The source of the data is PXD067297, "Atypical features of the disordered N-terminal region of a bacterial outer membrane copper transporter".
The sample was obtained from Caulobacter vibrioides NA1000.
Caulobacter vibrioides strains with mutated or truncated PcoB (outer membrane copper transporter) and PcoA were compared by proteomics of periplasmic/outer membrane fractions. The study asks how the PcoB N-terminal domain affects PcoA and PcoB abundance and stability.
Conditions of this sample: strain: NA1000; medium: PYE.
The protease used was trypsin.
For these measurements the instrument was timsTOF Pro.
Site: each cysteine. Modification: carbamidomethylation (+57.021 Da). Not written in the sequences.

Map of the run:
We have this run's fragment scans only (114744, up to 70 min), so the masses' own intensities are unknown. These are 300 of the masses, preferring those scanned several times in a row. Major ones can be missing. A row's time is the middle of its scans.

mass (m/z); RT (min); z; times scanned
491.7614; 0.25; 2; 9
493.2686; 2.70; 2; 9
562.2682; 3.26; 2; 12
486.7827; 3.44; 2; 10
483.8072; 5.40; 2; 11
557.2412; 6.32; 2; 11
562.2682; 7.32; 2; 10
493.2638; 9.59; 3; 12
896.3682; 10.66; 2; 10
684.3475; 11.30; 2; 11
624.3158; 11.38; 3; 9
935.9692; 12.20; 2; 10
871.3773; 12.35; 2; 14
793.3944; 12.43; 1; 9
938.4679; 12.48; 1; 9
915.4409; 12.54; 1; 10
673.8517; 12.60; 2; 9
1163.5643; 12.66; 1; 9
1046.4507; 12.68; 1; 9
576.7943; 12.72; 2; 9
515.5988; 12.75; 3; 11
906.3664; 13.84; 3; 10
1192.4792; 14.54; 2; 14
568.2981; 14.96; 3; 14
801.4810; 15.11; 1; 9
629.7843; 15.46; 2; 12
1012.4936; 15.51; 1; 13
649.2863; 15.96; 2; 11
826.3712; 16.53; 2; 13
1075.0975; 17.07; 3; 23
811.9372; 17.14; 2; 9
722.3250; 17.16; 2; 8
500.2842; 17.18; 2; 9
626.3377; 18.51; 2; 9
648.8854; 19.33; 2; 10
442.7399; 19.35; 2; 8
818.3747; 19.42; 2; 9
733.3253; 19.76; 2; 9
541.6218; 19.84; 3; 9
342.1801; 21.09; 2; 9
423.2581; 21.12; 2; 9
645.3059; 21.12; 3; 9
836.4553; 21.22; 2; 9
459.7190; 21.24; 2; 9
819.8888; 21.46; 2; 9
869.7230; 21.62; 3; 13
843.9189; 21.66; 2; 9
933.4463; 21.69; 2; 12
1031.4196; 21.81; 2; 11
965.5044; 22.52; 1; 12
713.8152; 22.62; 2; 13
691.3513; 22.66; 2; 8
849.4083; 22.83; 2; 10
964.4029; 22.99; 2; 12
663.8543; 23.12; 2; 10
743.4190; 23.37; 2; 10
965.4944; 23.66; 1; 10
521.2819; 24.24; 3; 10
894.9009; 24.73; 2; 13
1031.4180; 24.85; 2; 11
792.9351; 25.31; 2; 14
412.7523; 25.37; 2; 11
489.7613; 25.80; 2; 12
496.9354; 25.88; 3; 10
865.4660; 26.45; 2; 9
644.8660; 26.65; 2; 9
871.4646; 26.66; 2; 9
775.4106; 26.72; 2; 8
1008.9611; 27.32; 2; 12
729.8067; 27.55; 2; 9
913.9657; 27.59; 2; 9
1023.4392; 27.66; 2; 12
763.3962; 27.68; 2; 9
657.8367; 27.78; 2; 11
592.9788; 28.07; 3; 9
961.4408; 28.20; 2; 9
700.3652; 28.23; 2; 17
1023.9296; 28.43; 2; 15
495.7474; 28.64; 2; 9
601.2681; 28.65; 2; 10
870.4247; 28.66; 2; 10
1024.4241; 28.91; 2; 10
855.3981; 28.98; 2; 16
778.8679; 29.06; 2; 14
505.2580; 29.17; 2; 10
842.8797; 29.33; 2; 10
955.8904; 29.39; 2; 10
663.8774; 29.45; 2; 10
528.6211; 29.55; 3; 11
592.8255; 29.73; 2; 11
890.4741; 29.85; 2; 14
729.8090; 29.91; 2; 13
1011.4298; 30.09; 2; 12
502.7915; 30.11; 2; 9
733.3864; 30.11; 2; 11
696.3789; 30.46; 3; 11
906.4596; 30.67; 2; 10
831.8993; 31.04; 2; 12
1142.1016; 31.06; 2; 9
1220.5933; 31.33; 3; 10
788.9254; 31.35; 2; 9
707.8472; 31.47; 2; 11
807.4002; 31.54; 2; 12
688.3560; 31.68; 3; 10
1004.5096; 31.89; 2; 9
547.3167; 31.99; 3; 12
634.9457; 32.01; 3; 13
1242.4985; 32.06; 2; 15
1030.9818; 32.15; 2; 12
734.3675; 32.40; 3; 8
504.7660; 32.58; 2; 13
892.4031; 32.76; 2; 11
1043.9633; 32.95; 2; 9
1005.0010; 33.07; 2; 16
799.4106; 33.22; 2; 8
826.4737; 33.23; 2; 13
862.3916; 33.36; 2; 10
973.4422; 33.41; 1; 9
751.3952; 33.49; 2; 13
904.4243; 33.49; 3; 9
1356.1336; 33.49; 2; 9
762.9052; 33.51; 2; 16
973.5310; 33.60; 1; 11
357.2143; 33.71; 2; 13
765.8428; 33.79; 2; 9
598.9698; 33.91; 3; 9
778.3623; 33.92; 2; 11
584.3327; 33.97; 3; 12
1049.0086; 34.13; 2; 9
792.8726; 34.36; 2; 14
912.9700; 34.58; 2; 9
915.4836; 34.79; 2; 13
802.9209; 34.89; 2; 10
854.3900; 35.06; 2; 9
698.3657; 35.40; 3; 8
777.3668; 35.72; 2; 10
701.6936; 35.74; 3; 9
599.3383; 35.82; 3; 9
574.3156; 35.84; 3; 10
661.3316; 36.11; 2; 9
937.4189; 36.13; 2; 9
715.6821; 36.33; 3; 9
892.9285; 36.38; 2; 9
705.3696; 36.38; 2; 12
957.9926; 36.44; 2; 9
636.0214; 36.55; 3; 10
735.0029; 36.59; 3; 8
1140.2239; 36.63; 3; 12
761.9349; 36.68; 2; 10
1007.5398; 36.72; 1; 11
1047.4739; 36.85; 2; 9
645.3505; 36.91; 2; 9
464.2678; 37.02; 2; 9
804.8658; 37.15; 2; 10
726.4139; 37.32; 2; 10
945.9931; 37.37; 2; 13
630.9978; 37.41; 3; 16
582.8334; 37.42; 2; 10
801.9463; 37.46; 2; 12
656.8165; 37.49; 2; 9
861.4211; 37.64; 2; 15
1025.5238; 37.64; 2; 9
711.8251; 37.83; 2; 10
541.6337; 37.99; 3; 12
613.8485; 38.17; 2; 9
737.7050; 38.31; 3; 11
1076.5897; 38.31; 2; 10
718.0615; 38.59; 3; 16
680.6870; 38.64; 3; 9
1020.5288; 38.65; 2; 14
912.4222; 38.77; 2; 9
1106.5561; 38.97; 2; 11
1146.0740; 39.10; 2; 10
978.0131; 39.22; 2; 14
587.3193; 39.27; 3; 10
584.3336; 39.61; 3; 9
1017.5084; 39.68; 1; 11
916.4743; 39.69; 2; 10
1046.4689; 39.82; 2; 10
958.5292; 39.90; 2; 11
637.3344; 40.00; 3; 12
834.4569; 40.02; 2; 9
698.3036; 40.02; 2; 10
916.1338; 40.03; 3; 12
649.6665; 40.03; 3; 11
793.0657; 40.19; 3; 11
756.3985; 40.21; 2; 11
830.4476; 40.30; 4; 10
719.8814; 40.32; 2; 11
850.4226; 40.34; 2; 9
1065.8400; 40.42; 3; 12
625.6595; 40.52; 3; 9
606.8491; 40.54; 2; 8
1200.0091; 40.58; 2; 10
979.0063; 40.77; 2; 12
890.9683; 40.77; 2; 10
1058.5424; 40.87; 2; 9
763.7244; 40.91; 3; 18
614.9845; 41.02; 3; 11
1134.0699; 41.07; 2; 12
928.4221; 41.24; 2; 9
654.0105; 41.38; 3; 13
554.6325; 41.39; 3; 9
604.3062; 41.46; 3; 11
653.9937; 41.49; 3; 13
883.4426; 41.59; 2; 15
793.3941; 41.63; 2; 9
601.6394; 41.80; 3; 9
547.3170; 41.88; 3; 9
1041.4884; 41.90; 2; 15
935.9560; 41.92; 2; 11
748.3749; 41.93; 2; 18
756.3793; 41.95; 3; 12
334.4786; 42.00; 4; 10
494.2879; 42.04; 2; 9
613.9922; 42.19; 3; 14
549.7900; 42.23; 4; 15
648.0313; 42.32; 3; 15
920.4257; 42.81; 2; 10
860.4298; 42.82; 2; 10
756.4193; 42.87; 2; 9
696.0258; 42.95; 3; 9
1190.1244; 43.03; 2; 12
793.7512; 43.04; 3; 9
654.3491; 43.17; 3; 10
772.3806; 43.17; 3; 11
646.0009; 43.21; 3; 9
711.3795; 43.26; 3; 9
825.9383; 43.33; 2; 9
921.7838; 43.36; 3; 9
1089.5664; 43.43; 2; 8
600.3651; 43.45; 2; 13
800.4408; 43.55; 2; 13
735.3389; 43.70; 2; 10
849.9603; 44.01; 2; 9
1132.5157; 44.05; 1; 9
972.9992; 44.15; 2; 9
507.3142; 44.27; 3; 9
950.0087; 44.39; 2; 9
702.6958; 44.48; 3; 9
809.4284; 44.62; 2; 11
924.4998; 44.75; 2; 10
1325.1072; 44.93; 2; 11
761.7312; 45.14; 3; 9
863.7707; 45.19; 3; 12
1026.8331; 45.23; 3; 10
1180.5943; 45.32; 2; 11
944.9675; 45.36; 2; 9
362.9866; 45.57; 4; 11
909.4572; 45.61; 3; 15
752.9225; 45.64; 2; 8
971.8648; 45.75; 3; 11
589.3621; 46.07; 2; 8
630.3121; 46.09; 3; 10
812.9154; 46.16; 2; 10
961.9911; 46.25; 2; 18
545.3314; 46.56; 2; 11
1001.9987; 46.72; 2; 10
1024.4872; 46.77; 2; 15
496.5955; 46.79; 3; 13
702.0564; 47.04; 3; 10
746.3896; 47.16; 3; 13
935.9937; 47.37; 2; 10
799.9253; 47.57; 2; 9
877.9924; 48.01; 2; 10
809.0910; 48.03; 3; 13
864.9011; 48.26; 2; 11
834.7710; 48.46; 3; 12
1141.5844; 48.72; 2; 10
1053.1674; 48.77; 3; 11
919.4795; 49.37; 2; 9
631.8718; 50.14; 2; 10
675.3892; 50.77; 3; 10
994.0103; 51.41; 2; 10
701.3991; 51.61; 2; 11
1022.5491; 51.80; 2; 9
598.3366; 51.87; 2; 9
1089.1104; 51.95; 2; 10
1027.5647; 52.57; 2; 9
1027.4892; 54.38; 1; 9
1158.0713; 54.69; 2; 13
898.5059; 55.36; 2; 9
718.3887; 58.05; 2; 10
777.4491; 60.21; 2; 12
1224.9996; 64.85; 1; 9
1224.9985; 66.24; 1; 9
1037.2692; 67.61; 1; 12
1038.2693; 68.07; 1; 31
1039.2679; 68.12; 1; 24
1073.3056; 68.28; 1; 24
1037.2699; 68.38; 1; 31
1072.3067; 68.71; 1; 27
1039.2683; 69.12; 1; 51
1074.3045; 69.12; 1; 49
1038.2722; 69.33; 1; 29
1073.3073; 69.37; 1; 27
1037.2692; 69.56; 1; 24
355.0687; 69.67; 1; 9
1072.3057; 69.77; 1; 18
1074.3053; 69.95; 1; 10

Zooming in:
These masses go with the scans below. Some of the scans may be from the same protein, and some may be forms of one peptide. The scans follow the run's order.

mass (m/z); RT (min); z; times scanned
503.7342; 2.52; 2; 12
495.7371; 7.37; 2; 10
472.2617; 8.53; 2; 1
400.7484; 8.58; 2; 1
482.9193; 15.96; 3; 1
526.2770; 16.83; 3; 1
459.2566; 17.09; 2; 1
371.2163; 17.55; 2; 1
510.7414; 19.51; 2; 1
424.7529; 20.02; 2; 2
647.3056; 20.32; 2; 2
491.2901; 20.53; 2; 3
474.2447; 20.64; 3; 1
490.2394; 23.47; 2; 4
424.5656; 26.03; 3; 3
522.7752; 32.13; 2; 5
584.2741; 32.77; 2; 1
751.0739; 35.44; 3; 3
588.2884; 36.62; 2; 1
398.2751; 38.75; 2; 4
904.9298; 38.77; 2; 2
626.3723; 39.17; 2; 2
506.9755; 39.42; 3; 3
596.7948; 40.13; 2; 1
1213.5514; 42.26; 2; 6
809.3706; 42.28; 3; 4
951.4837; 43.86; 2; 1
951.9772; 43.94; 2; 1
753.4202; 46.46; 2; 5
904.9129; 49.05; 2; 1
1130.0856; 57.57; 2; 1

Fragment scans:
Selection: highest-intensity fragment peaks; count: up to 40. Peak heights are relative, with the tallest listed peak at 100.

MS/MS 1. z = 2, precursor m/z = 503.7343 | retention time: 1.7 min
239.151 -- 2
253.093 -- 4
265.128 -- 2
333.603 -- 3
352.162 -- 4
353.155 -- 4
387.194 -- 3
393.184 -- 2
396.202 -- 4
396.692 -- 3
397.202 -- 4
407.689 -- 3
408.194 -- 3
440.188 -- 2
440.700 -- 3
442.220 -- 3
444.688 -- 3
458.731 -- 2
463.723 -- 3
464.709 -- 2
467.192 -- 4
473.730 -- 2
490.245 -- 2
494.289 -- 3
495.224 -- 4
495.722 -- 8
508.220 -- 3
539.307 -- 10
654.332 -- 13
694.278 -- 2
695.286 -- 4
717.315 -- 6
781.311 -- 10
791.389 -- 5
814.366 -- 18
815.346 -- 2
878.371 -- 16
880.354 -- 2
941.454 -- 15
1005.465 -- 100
Marked peaks:
| m/z | ion |
|---|---|
| 393.18 | y3 +M(ox)AR |
| 508.22 | y4 +D |
| 694.28 | y6 +GE |
| 781.31 | y7 +S |
| 878.37 | y8 +P |
| 717.32 | y7-CH4SO |
| 814.37 | y8-CH4SO |
| 495.22 | parent-NH3++ |
Hits:
1) KPSGEDM(ox)AR: 0.90

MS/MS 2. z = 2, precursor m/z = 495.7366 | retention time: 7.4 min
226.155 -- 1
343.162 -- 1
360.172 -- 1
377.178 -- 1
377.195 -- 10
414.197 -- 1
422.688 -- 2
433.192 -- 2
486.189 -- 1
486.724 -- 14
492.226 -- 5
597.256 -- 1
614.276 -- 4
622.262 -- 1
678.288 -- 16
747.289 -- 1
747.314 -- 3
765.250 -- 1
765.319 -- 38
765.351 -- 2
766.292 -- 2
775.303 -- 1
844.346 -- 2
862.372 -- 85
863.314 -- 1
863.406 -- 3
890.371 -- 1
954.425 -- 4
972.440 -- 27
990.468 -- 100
Against scan 1, the neutral mass is about 16.00 Da lighter. Shifted by that mass: that scan's y3 to 377.20, y4 to 492.23, y6 to 678.29, y7 to 765.32, y8 to 862.37.
Marked peaks:
| m/z | ion |
|---|---|
| 377.20 | y3 +MAR |
| 492.23 | y4 +D |
| 678.29 | y6 +GE |
| 765.32 | y7 +S |
| 862.37 | y8 +P |
| 226.16 | b2 +KP |
| 614.28 | b6 |
| 360.17 | y3-NH3 |
| 747.31 | y7-H2O |
| 422.69 | y8-H2O++ |
| 597.26 | b6-NH3 |
| 990.47 | parent |
Hits:
1) KPSGEDMAR: 0.99

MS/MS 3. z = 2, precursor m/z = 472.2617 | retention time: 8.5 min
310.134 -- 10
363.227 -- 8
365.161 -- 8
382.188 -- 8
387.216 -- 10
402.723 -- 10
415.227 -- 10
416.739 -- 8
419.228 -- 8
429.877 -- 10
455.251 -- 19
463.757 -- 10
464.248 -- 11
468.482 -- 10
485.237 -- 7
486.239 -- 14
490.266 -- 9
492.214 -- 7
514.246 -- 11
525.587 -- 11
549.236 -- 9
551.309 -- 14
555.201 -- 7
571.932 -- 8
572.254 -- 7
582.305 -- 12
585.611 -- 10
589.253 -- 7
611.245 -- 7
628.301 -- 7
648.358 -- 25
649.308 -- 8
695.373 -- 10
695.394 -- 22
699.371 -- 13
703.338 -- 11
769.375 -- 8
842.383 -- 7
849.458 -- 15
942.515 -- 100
Marked peaks:
| m/z | ion |
|---|---|
| 551.31 | y5 |
| 648.36 | y6 +P |
| 490.27 | b5 |
Hits:
1) TPPPPAHAR: 0.90

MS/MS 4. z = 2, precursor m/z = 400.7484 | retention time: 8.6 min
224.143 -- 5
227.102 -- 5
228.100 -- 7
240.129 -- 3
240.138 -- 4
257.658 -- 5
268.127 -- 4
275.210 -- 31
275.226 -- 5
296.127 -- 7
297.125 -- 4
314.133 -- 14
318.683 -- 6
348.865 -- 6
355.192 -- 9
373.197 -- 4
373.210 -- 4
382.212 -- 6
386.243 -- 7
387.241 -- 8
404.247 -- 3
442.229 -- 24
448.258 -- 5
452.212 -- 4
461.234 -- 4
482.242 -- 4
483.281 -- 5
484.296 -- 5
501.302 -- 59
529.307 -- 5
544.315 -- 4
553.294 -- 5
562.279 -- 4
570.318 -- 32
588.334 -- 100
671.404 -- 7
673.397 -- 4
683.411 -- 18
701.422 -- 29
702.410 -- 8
Marked peaks:
| m/z | ion |
|---|---|
| 275.21 | y2 +KK |
| 404.25 | y3 +E |
| 501.30 | y4 +P |
| 588.33 | y5 +S |
| 701.42 | y6 +L |
| 386.24 | y3-H2O |
| 570.32 | y5-H2O |
| 683.41 | y6-H2O |
| 227.10 | internal PE |
| 314.13 | internal SPE |
| 442.23 | internal SPEK |
Hits:
1) VLSPEKK: 0.99

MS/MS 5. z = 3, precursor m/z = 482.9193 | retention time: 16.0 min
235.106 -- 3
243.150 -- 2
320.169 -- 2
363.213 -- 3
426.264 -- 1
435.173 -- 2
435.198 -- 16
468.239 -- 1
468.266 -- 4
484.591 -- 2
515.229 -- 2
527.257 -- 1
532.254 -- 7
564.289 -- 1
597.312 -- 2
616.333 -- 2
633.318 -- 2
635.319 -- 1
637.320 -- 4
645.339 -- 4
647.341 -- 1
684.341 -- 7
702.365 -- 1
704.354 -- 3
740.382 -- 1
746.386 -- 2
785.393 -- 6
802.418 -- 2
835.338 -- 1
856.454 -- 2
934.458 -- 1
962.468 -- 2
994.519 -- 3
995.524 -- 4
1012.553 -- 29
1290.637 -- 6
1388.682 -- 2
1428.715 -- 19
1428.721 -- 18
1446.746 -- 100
Marked peaks:
| m/z | ion |
|---|---|
| 243.15 | y4++ |
| 802.42 | y7 +TSE |
| 1012.55 | y9 +PL |
| 564.29 | y10++ +D |
| 1290.64 | y11 +Y |
| 320.17 | b2 +RY |
| 435.20 | b3 +D |
| 532.25 | b4 +P |
| 645.34 | b5 +L |
| 746.39 | b6 +T |
| 962.47 | b8 +SE |
| 468.27 | y4-NH3 |
| 597.31 | y5-NH3 |
| 684.34 | y6-NH3 |
| 785.39 | y7-NH3 |
| 995.52 | y9-NH3 |
| 637.32 | y11-NH3++ |
| 515.23 | b4-NH3 |
| 934.46 | a8 |
| 1446.75 | parent |
Hits:
1) RYDPLTSEGPRR: 0.99

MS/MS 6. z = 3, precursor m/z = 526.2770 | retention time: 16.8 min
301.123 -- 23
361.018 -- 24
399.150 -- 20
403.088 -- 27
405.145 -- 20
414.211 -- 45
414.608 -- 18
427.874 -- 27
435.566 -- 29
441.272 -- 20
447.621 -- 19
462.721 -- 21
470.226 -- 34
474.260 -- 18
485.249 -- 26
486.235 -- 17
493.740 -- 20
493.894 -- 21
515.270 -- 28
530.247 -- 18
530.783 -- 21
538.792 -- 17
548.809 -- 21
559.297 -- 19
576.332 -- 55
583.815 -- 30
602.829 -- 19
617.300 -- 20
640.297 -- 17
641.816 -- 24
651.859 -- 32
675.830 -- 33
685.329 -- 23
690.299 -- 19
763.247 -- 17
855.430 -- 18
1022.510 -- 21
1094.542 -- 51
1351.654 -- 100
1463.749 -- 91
Marked peaks:
| m/z | ion |
|---|---|
| 1022.51 | y8 |
| 640.30 | y10++ +WA |
| 675.83 | y11++ +A |
| 1463.75 | y12 +I |
Hits:
1) IIAWAGHCEVHKR: 0.90

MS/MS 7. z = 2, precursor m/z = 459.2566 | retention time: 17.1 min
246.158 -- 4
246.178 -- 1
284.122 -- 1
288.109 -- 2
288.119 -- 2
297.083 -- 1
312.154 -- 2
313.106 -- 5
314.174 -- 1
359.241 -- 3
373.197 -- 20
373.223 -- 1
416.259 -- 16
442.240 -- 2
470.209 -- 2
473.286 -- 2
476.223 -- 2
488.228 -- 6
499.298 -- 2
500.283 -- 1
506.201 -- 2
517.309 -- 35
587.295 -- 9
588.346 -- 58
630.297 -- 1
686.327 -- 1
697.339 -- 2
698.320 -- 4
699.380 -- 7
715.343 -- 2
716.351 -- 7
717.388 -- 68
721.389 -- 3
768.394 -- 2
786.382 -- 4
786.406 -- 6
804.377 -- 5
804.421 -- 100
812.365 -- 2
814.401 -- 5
Marked peaks:
| m/z | ion |
|---|---|
| 246.16 | y2 +AR |
| 359.24 | y3 +L |
| 416.26 | y4 +G |
| 517.31 | y5 +T |
| 588.35 | y6 +A |
| 717.39 | y7 +E |
| 804.42 | y8 +S |
| 499.30 | y5-H2O |
| 500.28 | y5-NH3 |
| 699.38 | y7-H2O |
| 786.41 | y8-H2O |
| 312.15 | b3-H2O |
| 288.12 | internal SEA |
Hits:
1) ISEATGLAR: 0.99

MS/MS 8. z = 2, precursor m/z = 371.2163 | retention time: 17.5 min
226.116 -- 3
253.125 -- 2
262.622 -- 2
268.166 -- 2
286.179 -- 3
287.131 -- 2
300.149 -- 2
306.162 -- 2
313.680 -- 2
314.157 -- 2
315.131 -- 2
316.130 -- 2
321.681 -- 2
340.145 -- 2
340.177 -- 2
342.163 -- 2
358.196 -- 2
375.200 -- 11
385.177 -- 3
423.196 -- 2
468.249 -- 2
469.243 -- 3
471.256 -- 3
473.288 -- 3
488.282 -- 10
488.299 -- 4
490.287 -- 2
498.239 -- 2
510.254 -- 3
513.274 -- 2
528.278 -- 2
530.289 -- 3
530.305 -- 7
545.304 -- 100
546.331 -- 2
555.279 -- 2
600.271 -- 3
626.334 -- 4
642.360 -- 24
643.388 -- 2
Marked peaks:
| m/z | ion |
|---|---|
| 375.20 | y3 +AER |
| 488.28 | y4 +L |
| 545.30 | y5 +G |
| 642.36 | y6 +P |
| 321.68 | y6++ |
| 287.13 | y2-NH3 |
| 471.26 | y4-NH3 |
| 528.28 | y5-NH3 |
| 268.17 | internal PGL |
| 468.25 | internal PGLAE |
Hits:
1) VPGLAER: 0.98

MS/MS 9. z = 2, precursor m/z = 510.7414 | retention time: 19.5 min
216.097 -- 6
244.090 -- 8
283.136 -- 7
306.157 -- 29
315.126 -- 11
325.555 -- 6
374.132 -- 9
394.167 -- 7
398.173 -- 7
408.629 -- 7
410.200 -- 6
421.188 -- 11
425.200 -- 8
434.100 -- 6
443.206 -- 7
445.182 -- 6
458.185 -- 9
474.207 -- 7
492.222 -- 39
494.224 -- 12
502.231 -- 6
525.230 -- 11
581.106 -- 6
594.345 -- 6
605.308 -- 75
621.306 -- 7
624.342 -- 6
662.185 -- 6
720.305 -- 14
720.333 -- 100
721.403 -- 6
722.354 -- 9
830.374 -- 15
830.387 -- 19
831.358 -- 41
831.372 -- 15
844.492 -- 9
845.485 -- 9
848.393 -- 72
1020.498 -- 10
Marked peaks:
| m/z | ion |
|---|---|
| 306.16 | y2 +MR |
| 421.19 | y3 +D |
| 492.22 | y4 +A |
| 605.31 | y5 +I |
| 720.33 | y6 +D |
| 848.39 | y7 +Q |
| 474.21 | y4-H2O |
| 830.39 | y7-H2O |
| 831.37 | y7-NH3 |
| 283.14 | b3-H2O |
| 502.23 | parent-NH3++ |
| 216.10 | internal QD-CO |
| 244.09 | internal QD |
Hits:
1) TAQDIADMR: 0.99

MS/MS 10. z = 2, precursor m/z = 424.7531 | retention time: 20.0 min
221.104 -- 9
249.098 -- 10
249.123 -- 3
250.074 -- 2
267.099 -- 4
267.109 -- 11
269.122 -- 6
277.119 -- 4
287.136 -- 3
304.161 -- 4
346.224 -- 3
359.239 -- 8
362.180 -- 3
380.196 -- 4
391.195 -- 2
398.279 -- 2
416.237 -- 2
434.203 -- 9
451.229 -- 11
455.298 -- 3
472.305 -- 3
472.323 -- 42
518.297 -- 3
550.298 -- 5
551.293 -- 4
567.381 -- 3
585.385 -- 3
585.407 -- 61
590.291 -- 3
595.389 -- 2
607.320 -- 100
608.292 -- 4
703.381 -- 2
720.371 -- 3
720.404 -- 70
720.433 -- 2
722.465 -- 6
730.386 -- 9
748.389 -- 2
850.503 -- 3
Marked peaks:
| m/z | ion |
|---|---|
| 304.16 | y2 +ER |
| 451.23 | y3 +F |
| 550.30 | y4 +V |
| 607.32 | y5 +G |
| 720.40 | y6 +I |
| 398.28 | b4 |
| 287.14 | y2-NH3 |
| 434.20 | y3-NH3 |
| 590.29 | y5-NH3 |
| 703.38 | y6-NH3 |
| 416.24 | parent-NH3++ |
| 249.12 | internal FE-CO |
| 277.12 | internal FE |
Hits:
1) KIGVFER: 0.99

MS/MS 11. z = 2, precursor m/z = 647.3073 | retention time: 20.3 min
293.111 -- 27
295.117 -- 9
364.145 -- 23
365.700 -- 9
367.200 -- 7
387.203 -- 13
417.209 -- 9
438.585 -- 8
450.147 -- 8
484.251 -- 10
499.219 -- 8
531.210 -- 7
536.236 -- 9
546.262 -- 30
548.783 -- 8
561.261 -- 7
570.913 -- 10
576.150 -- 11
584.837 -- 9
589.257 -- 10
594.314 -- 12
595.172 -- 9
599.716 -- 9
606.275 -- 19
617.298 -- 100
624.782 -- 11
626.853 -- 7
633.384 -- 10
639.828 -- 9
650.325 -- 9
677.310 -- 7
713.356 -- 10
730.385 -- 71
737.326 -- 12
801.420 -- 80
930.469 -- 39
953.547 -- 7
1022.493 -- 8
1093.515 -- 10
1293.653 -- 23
Marked peaks:
| m/z | ion |
|---|---|
| 546.26 | y4 |
| 617.30 | y5 +A |
| 730.39 | y6 +L |
| 365.70 | y6++ |
| 801.42 | y7 +A |
| 930.47 | y8 +E |
| 1093.52 | y9 +Y |
| 364.15 | b3 +AEY |
| 677.31 | b6 +EAL |
| 713.36 | y6-NH3 |
| 293.11 | internal EY |
Hits:
1) AEYEALAEQNR: 0.99

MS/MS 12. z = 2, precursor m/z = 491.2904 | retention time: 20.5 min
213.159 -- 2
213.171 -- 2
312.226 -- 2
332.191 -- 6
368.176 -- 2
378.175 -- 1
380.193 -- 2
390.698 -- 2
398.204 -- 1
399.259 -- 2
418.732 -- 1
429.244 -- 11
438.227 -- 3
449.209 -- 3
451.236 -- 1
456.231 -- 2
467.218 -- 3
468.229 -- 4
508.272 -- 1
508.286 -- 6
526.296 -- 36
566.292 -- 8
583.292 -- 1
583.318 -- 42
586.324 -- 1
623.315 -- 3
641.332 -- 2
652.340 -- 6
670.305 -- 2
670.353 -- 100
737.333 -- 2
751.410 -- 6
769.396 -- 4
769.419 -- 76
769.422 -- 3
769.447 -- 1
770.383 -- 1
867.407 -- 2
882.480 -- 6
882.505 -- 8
Marked peaks:
| m/z | ion |
|---|---|
| 332.19 | y4 |
| 429.24 | y5 +P |
| 526.30 | y6 +P |
| 583.32 | y7 +G |
| 670.35 | y8 +S |
| 769.42 | y9 +V |
| 882.51 | y10 +L |
| 213.16 | b2 +VL |
| 312.23 | b3 +V |
| 399.26 | b4 +S |
| 566.29 | y7-NH3 |
| 652.34 | y8-H2O |
| 751.41 | y9-H2O |
| 380.19 | internal PPGAG |
Hits:
1) VLVSGPPGAGK: 0.99

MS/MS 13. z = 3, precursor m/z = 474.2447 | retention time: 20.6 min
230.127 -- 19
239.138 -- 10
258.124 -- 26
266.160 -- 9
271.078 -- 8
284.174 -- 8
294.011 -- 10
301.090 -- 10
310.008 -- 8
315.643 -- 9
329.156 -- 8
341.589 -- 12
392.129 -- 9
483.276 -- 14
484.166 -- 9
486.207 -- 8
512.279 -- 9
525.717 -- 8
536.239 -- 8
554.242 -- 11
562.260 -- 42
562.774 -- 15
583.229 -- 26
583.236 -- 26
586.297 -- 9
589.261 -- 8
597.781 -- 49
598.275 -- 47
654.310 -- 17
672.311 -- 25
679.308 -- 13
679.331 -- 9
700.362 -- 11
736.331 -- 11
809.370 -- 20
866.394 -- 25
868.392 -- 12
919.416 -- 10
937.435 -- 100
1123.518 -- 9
Against scan 6, this peptide measures about 156.10 Da lighter. Moved by the same mass, divided by the ion's charge: scan 6's y8 to 866.39 (y7 here), y10++ to 562.26 (y9++ here), y11++ to 597.78 (y10++ here).
Marked peaks:
| m/z | ion |
|---|---|
| 284.17 | y2 +HK |
| 512.28 | y4 +EV |
| 672.31 | y5 +C |
| 809.37 | y6 +H |
| 866.39 | y7 +G |
| 937.44 | y8 +A |
| 1123.52 | y9 +W |
| 562.26 | y9++ |
| 597.78 | y10++ +A |
| 654.31 | y11++ +I |
| 266.16 | y2-H2O |
| 919.42 | y8-H2O |
| 589.26 | y10-NH3++ |
| 230.13 | internal AW-CO |
| 258.12 | internal AW |
Hits:
1) IIAWAGHCEVHK: 0.99

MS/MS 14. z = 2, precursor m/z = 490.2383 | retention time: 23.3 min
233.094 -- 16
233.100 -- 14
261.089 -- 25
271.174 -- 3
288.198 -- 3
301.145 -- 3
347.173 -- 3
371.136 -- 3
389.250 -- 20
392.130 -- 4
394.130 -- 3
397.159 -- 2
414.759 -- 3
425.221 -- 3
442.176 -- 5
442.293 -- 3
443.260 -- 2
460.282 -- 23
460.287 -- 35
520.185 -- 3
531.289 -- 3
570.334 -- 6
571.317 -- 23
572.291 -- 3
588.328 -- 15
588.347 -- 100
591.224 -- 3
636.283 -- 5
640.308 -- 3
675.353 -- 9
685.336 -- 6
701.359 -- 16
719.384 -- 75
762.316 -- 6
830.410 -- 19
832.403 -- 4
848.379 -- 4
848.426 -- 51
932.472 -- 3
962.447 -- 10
Marked peaks:
| m/z | ion |
|---|---|
| 288.20 | y2 +LR |
| 389.25 | y3 +T |
| 460.29 | y4 +A |
| 588.35 | y5 +Q |
| 719.38 | y6 +M |
| 848.43 | y7 +E |
| 261.09 | b2 +ME |
| 392.13 | b3 +M |
| 520.19 | b4 +Q |
| 591.22 | b5 +A |
| 271.17 | y2-NH3 |
| 443.26 | y4-NH3 |
| 570.33 | y5-H2O |
| 571.32 | y5-NH3 |
| 830.41 | y7-H2O |
| 233.09 | a2 |
Hits:
1) MEMQATLR: 0.99

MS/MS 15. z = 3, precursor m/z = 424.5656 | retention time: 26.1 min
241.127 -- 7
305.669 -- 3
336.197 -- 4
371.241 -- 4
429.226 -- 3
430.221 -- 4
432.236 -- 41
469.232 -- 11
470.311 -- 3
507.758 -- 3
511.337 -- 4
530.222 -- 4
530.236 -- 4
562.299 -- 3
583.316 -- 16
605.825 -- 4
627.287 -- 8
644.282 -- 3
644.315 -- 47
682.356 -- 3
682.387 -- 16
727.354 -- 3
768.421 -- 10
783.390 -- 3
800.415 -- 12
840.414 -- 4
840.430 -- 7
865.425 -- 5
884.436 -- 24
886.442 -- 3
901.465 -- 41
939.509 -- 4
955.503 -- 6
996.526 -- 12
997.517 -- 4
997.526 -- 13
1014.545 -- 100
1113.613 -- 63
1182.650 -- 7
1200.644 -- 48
Marked peaks:
| m/z | ion |
|---|---|
| 432.24 | y3 +WAR |
| 644.32 | y5 +PD |
| 800.42 | y6 +R |
| 901.47 | y7 +T |
| 1014.55 | y8 +I |
| 1113.61 | y9 +V |
| 1200.64 | y10 +S |
| 530.24 | y4-NH3 |
| 627.29 | y5-NH3 |
| 783.39 | y6-NH3 |
| 884.44 | y7-NH3 |
| 996.53 | y8-H2O |
| 997.52 | y8-NH3 |
| 371.24 | internal ITR |
| 470.31 | internal VITR |
| 997.53 | y8-H2O 13C |
Hits:
1) ASVITRPDWAR: 0.99

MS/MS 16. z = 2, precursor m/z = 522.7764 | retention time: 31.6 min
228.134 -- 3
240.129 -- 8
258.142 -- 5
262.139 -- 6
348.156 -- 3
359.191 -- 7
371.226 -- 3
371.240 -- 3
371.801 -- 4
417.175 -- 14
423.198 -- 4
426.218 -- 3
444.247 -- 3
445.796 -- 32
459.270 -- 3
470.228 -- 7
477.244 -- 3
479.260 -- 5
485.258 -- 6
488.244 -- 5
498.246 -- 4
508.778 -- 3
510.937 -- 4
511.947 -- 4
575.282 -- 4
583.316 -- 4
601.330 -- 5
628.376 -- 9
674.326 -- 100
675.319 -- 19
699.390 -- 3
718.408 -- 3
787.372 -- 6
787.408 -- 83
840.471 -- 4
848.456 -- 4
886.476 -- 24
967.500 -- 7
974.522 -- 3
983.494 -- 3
Relative to scan 15, this peptide measures about 227.14 Da lighter. Moved by the same mass: scan 15's y5 to 417.18 (y3 here), y7 to 674.33 (y5 here), y8 to 787.41 (y6 here), y9 to 886.48 (y7 here).
Marked peaks:
| m/z | ion |
|---|---|
| 417.18 | y3 +PDW |
| 674.33 | y5 +TR |
| 787.41 | y6 +I |
| 886.48 | y7 +V |
| 258.14 | b3 +ASV |
| 371.23 | b4 +I |
| 628.38 | b6 +TR |
| 371.24 | internal ITR |
Hits:
1) ASVITRPDW: 0.99

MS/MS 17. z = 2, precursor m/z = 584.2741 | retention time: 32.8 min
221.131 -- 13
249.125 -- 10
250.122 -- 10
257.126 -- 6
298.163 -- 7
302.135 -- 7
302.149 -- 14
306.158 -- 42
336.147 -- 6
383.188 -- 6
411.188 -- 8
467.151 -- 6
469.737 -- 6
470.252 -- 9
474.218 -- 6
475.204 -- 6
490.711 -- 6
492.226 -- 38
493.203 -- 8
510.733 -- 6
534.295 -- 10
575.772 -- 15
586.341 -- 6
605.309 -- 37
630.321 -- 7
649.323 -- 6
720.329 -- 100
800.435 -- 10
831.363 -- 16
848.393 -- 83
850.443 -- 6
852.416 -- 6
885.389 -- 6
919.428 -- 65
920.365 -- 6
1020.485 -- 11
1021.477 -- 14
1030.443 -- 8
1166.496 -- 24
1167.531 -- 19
Compared with scan 9, this peptide measures about 147.07 Da heavier. The peaks in common include that scan's y2, y4, y5, y6 and y7.
Marked peaks:
| m/z | ion |
|---|---|
| 306.16 | y2 +MR |
| 492.23 | y4 +AD |
| 605.31 | y5 +I |
| 720.33 | y6 +D |
| 848.39 | y7 +Q |
| 919.43 | y8 +A |
| 1020.49 | y9 +T |
| 510.73 | y9++ |
| 249.13 | b2 +FT |
| 474.22 | y4-H2O |
| 475.20 | y4-NH3 |
| 831.36 | y7-NH3 |
| 302.15 | b3-H2O |
| 221.13 | a2 |
| 575.77 | parent-NH3++ |
Hits:
1) FTAQDIADMR: 0.99

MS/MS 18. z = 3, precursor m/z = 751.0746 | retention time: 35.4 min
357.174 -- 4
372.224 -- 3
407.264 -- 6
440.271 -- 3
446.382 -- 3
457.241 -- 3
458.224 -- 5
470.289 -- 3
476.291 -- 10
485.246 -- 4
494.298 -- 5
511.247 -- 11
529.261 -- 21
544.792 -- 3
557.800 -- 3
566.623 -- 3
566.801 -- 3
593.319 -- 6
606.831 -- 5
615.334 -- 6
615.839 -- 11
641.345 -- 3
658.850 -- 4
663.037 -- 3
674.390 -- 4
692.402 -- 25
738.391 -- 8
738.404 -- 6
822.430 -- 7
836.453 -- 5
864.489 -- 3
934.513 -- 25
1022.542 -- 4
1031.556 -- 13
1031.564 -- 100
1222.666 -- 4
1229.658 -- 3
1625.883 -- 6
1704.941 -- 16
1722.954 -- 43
Marked peaks:
| m/z | ion |
|---|---|
| 641.35 | y6 |
| 738.39 | y7 +P |
| 934.51 | y9 +PV |
| 1031.56 | y10 +P |
| 566.80 | y11++ +T |
| 1229.66 | y12 +P |
| 615.33 | y12++ |
| 658.85 | y13++ +S |
| 1625.88 | y16 +PVI |
| 1722.95 | y17 +P |
| 357.17 | b3 +VEQ |
| 458.22 | b4 +T |
| 529.26 | b5 +A |
| 822.43 | b8 +PPV |
| 1022.54 | b10 +IS |
| 557.80 | y11-H2O++ |
| 606.83 | y12-NH3++ |
| 1704.94 | y17-H2O |
| 511.25 | b5-H2O |
| 407.26 | internal PPVI |
| 494.30 | internal PPVIS |
Hits:
1) VEQTAPPVISPTPPVPSNPPAR: 0.99

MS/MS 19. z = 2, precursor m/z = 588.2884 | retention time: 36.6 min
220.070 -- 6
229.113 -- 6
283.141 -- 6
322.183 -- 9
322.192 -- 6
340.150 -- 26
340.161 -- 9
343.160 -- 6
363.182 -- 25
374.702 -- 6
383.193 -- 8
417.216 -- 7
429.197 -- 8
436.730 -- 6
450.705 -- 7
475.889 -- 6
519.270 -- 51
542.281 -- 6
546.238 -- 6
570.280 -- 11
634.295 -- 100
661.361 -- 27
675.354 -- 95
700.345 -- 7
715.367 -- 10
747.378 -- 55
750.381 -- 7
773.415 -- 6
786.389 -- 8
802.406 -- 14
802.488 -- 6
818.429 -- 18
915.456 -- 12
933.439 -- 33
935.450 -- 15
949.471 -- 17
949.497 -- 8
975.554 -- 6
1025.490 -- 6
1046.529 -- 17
Marked peaks:
| m/z | ion |
|---|---|
| 363.18 | y3 +MGR |
| 519.27 | y5 +GV |
| 634.30 | y6 +D |
| 747.38 | y7 +L |
| 818.43 | y8 +A |
| 933.44 | y9 +D |
| 1046.53 | y10 +I |
| 429.20 | b4 |
| 542.28 | b5 +L |
| 340.15 | b3-H2O |
Hits:
1) EIDALDGVMGR: 0.99

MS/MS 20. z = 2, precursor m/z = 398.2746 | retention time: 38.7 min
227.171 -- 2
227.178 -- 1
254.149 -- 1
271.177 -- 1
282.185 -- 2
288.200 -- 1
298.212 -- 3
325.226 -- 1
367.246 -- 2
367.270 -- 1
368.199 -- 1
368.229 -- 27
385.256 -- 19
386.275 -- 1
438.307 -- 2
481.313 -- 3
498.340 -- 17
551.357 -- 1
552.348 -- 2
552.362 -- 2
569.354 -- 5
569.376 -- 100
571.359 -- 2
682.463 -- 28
Marked peaks:
| m/z | ion |
|---|---|
| 288.20 | y2 +LR |
| 385.26 | y3 +P |
| 498.34 | y4 +L |
| 569.38 | y5 +A |
| 682.46 | y6 +I |
| 227.18 | b2 +II |
| 298.21 | b3 +A |
| 271.18 | y2-NH3 |
| 367.25 | y3-H2O |
| 368.23 | y3-NH3 |
| 481.31 | y4-NH3 |
| 552.35 | y5-NH3 |
Hits:
1) IIALPLR: 0.99

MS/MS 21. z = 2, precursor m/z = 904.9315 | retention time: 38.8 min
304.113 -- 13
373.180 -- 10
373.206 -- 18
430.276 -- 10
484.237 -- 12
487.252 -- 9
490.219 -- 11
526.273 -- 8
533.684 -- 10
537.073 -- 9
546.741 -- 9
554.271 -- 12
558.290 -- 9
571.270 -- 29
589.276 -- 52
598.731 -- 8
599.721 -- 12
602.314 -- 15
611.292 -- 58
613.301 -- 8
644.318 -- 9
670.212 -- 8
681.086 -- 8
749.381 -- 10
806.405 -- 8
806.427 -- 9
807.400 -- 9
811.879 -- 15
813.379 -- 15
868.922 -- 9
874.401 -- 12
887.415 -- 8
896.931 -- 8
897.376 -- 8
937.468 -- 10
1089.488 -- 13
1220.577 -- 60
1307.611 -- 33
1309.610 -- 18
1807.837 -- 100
Marked peaks:
| m/z | ion |
|---|---|
| 430.28 | y4 |
| 602.31 | y6 +GD |
| 749.38 | y7 +F |
| 806.41 | y8 +G |
| 937.47 | y9 +M |
| 1220.58 | y12 +PAD |
| 1307.61 | y13 +S |
| 811.88 | y16++ +VSE |
| 373.21 | b4 |
| 589.28 | b6 +ES |
| 484.24 | b5-H2O |
| 571.27 | b6-H2O |
| 304.11 | internal SES |
Hits:
1) SVVSESPADMGFGDAAIR: 0.99

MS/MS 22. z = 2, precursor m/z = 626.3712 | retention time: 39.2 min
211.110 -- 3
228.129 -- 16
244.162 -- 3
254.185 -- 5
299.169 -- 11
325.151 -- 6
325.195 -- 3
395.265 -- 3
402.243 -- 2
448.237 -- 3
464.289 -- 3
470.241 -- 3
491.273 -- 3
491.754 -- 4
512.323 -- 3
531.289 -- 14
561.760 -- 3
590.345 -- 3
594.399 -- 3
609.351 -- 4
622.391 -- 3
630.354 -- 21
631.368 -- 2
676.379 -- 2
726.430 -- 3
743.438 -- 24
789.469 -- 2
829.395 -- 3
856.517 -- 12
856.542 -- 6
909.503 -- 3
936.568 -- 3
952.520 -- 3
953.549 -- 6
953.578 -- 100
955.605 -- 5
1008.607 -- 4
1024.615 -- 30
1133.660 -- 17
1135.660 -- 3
Marked peaks:
| m/z | ion |
|---|---|
| 402.24 | y3 +INR |
| 531.29 | y4 +E |
| 630.35 | y5 +V |
| 743.44 | y6 +I |
| 856.52 | y7 +L |
| 953.58 | y8 +P |
| 1024.62 | y9 +A |
| 299.17 | b3 +VQA |
| 622.39 | b6 +PLI |
| 936.57 | y8-NH3 |
| 1135.66 | y10-NH3 |
| 211.11 | b2-NH3 |
| 594.40 | a6 |
| 395.27 | internal APLI |
Hits:
1) VQAPLIVEINR: 0.99

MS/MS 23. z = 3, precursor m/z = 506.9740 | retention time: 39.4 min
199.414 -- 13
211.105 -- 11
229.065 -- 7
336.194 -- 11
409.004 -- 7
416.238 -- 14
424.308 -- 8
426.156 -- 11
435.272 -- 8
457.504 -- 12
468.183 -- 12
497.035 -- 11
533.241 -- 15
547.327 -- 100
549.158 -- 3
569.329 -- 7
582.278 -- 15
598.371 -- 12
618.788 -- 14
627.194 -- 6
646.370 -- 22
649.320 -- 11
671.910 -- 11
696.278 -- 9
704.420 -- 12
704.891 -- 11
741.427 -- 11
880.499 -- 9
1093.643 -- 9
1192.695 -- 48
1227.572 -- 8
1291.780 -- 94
Marked peaks:
| m/z | ion |
|---|---|
| 741.43 | y7 |
| 1093.64 | y10 +PVR |
| 547.33 | y10++ |
| 1192.70 | y11 +V |
| 1291.78 | y12 +V |
| 880.50 | y8-NH3 |
| 211.11 | b2-NH3 |
Hits:
1) LNVVPVRVPGLAER: 0.90

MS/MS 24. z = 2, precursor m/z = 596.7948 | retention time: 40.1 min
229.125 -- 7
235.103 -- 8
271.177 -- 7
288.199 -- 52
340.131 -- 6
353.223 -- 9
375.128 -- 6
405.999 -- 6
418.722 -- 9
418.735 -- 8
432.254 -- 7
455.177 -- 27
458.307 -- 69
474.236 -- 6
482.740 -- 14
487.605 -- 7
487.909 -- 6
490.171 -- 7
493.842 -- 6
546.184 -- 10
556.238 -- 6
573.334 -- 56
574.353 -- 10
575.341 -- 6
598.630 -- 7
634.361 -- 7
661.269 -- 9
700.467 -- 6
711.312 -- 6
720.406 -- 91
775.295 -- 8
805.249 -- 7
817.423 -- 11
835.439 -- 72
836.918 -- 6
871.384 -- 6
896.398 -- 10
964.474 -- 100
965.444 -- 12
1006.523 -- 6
Marked peaks:
| m/z | ion |
|---|---|
| 288.20 | y2 +LR |
| 458.31 | y4 +GL |
| 573.33 | y5 +D |
| 720.41 | y6 +F |
| 835.44 | y7 +D |
| 964.47 | y8 +E |
| 482.74 | y8++ |
| 271.18 | y2-NH3 |
| 817.42 | y7-H2O |
| 455.18 | b4-H2O |
Hits:
1) EVEDFDGLLR: 0.99

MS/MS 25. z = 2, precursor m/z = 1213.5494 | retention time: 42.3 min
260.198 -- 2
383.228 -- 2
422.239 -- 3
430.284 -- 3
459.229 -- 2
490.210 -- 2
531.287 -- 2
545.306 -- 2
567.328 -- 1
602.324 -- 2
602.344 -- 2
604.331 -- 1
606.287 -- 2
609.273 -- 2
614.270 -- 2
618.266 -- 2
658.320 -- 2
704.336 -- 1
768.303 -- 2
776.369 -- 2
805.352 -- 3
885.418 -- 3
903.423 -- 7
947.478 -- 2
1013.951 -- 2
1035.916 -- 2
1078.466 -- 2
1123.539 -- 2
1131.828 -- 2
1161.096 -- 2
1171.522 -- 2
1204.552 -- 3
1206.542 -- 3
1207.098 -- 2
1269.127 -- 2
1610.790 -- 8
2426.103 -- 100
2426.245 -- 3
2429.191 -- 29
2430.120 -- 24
Marked peaks:
| m/z | ion |
|---|---|
| 430.28 | y4 |
| 545.31 | y5 +D |
| 602.32 | y6 +G |
| 1123.54 | y11 |
| 618.27 | b6 |
| 903.42 | b9 +SVV |
| 1206.54 | b12 +SES |
| 885.42 | b9-H2O |
| 1204.55 | parent-H2O++ |
Hits:
1) GTLEGCSVVSESPADMGFGDAAIR: 0.90

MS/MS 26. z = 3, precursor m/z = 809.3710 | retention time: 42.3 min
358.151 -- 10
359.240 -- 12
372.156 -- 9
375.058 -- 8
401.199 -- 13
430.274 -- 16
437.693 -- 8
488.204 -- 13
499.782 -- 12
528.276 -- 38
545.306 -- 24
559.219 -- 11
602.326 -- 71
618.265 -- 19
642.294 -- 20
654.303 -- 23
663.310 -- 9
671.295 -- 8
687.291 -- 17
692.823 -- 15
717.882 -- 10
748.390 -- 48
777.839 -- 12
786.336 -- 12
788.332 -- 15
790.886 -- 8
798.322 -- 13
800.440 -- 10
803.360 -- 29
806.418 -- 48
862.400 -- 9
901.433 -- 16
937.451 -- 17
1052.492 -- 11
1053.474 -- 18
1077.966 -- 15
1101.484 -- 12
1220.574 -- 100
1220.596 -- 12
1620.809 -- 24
The same neutral mass as scan 25, at another charge and at about the same time. Shared peaks include that scan's b6, y4, y5 and y6.
Marked peaks:
| m/z | ion |
|---|---|
| 359.24 | y3 +AIR |
| 430.27 | y4 +A |
| 545.31 | y5 +D |
| 602.33 | y6 +G |
| 806.42 | y8 +GF |
| 937.45 | y9 +M |
| 1052.49 | y10 +D |
| 1220.57 | y12 +PA |
| 654.30 | y13++ +S |
| 1077.97 | y21++ |
| 401.20 | b4 |
| 618.27 | b6 +GC |
| 528.28 | y5-NH3 |
| 786.34 | b8-H2O |
| 1101.48 | b11-H2O |
| 803.36 | parent-H2O+++ |
Hits:
1) GTLEGCSVVSESPADMGFGDAAIR: 0.99

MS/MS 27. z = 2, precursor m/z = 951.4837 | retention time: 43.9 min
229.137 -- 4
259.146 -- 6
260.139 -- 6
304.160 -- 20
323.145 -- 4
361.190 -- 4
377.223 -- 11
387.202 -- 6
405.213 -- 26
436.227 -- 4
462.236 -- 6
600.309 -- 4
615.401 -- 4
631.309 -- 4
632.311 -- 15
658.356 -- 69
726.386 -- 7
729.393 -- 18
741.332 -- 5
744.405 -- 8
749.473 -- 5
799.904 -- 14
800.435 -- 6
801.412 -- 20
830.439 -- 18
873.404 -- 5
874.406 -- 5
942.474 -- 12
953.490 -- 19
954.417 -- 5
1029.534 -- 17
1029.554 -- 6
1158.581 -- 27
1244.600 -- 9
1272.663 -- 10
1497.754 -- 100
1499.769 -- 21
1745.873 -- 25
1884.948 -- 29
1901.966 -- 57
Marked peaks:
| m/z | ion |
|---|---|
| 462.24 | y3 +WEK |
| 658.36 | y5 +PV |
| 729.39 | y6 +A |
| 830.44 | y7 +T |
| 1029.53 | y9 +AQ |
| 1158.58 | y10 +E |
| 1497.75 | y13 +PEI |
| 799.90 | y14++ +T |
| 1745.87 | y15 +F |
| 304.16 | b3 +GVF |
| 405.21 | b4 +T |
| 631.31 | b6 +PE |
| 1244.60 | b12 |
| 387.20 | b4-H2O |
| 726.39 | b7-H2O |
| 942.47 | parent-H2O++ |
| 1901.97 | parent |
Hits:
1) GVFTPEIEAQTAPVWEK: 0.99

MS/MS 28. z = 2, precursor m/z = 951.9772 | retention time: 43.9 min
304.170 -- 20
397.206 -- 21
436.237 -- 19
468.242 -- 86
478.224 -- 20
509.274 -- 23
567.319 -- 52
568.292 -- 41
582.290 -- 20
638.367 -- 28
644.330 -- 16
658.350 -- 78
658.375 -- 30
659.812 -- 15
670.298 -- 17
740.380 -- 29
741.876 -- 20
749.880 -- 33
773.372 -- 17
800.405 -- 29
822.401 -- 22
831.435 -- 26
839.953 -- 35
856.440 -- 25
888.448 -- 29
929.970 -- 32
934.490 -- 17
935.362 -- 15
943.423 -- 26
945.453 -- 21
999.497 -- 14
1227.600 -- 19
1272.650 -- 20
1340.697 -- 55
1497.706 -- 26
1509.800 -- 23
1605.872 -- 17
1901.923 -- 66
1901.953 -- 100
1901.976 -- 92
Marked peaks:
| m/z | ion |
|---|---|
| 658.35 | y5 |
| 1272.65 | y11 |
| 749.88 | y13++ +PE |
| 800.41 | y14++ +T |
| 304.17 | b3 +GVF |
| 1227.60 | b12-H2O |
Hits:
1) GVFTPEIEAQ(deam)TAPVWEK: 0.30

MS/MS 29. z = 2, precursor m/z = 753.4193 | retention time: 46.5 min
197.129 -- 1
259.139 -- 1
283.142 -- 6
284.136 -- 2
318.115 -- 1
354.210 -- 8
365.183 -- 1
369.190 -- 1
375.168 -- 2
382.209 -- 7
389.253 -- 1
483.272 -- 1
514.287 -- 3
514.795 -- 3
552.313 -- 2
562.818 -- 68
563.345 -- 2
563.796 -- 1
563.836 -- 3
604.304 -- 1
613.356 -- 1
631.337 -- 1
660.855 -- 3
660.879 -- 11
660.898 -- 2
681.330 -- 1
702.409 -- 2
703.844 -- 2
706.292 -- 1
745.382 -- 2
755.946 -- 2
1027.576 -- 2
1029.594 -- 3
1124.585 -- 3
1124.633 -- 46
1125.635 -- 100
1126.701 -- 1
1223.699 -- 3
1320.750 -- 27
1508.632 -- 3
Marked peaks:
| m/z | ion |
|---|---|
| 389.25 | y3 +LTR |
| 702.41 | y6 +IEA |
| 1027.58 | y9 +PEV |
| 514.29 | y9++ |
| 1124.63 | y10 +P |
| 562.82 | y10++ |
| 1223.70 | y11 +V |
| 1320.75 | y12 +P |
| 660.88 | y12++ |
| 283.14 | b3 +GQP |
| 382.21 | b4 +V |
| 259.14 | y2-NH3 |
| 365.18 | b4-NH3 |
| 197.13 | internal PV |
Hits:
1) GQPVPPEVIEALTR: 0.90

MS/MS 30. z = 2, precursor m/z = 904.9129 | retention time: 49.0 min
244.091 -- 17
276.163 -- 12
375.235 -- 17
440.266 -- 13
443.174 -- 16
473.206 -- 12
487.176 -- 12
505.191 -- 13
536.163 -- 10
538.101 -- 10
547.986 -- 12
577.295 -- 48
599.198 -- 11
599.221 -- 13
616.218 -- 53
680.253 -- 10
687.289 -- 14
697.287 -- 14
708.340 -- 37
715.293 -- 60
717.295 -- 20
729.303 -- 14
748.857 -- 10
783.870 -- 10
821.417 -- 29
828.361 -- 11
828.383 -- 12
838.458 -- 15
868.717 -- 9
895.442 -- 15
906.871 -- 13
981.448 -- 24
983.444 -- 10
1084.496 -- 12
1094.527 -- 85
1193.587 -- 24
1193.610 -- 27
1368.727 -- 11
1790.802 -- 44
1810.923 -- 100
Marked peaks:
| m/z | ion |
|---|---|
| 276.16 | y2 +TR |
| 375.24 | y3 +V |
| 577.30 | y5 +DS |
| 708.34 | y6 +M |
| 821.42 | y7 +L |
| 981.45 | y8 +C |
| 1094.53 | y9 +L |
| 1193.61 | y10 +V |
| 244.09 | b2 +DQ |
| 487.18 | b4 +DQ |
| 616.22 | b5 +E |
| 715.29 | b6 +V |
| 828.38 | b7 +L |
| 599.20 | b5-NH3 |
| 697.29 | b6-H2O |
| 687.29 | a6 |
Hits:
1) DQDQEVLCLMDSVTR: 0.99

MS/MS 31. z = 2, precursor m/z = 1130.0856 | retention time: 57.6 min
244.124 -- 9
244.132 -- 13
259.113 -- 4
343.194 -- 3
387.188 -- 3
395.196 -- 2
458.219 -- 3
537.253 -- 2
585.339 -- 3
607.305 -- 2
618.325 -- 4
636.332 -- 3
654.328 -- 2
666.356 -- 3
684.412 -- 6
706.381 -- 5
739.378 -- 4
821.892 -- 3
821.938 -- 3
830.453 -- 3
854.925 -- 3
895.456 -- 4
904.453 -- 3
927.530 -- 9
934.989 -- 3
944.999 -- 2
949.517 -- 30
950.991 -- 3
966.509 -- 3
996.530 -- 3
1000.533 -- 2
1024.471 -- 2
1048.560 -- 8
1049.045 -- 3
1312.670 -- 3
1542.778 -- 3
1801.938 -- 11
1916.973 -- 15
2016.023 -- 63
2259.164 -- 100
Marked peaks:
| m/z | ion |
|---|---|
| 244.13 | y2 +PQ |
| 343.19 | y3 +V |
| 618.33 | y5 +FQ |
| 927.53 | y8 +PLV |
| 1801.94 | y17 |
| 387.19 | b4 |
| 458.22 | b5 +A |
| 1542.78 | b16 |
| 1916.97 | b19 +VFQ |
| 2016.02 | b20 +V |
| 636.33 | b7-H2O |
| 2259.16 | parent |
| 585.34 | internal PLVFQ |
| 684.41 | internal PLVFQV |
Hits:
1) TLDGAPVDGGQVTVPLVFQVPQ with a sodium ion in place of a proton (+21.982 Da) (unlocalised): 0.40

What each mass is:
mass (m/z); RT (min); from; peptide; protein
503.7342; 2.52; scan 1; KPSGEDM(ox)AR; tonB1
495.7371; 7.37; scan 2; KPSGEDMAR; tonB1
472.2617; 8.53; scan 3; TPPPPAHAR; fliI
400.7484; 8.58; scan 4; VLSPEKK; nadA
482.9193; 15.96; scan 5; RYDPLTSEGPRR; tonB1
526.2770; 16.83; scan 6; IIAWAGHCEVHKR; nadA
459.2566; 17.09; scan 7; ISEATGLAR; ntrX
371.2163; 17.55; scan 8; VPGLAER; ntrX
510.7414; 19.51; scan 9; TAQDIADMR; nadA
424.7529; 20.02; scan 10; KIGVFER; ntrX
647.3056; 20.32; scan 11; AEYEALAEQNR; -
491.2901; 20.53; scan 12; VLVSGPPGAGK; ntrX
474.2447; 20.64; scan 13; IIAWAGHCEVHK; nadA
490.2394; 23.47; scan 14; MEMQATLR; DUF6249 domain-containing protein (A0A0H3ICS3)
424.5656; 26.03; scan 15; ASVITRPDWAR; tonB1
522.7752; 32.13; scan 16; ASVITRPDW; tonB1
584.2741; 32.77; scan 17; FTAQDIADMR; nadA
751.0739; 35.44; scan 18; VEQTAPPVISPTPPVPSNPPAR; tonB1
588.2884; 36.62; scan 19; EIDALDGVMGR; mnmG
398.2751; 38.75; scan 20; IIALPLR; ntrX
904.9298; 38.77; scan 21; SVVSESPADMGFGDAAIR; tonB1
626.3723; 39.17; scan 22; VQAPLIVEINR; nadA
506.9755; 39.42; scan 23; LNVVPVRVPGLAER; ntrX
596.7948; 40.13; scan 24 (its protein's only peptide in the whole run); EVEDFDGLLR; MA superfamily peptidase (A0A0H3C6I6) (rests on one peptide)
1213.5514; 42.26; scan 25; GTLEGCSVVSESPADMGFGDAAIR; tonB1
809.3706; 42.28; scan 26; GTLEGCSVVSESPADMGFGDAAIR; tonB1
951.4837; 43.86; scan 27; GVFTPEIEAQTAPVWEK; nadA
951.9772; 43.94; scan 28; GVFTPEIEAQ(deam)TAPVWEK (only a guess); nadA, if the peptide is right
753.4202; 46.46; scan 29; GQPVPPEVIEALTR; DUF6249 domain-containing protein (A0A0H3ICS3)
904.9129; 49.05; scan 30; DQDQEVLCLMDSVTR; fliI
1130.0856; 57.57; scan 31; TLDGAPVDGGQVTVPLVFQVPQ, carrying a sodium ion in place of a proton (+21.982 Da) at an undetermined site (only a guess); tonB1, if the peptide is right

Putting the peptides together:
- Scans 1, 2, 5, 15, 16, 18, 21, 25 and 26: 7 peptides of TonB1 protein (tonB1, A0A0H3C912). These scans cover residues 11-22, 122-163 and 188-211 of its 243 residues. Scan 31 may belong here too.
- Scans 3 and 30: 2 peptides of Flagellum-specific ATP synthase (fliI, B8H363). These scans cover residues 126-134 and 244-258 of its 444 residues.
- Scans 4, 6, 9, 13, 17, 22 and 27: 7 peptides of Quinolinate synthase (nadA, B8H2F3). These scans cover residues 14-30, 42-52, 111-117 and 209-231 of its 367 residues. Scan 28 may belong here too.
- Scans 7, 8, 10, 12, 20 and 23: 6 peptides of Nitrogen assimilation regulatory protein ntrX (ntrX, A0A0H3C963). These scans cover residues 166-176, 223-229, 300-313, 328-336 and 402-408 of its 462 residues.
- Scans 14 and 29: 2 peptides of DUF6249 domain-containing protein (CCNA_03893, A0A0H3ICS3). These scans cover residues 33-40 and 46-59 of its 130 residues.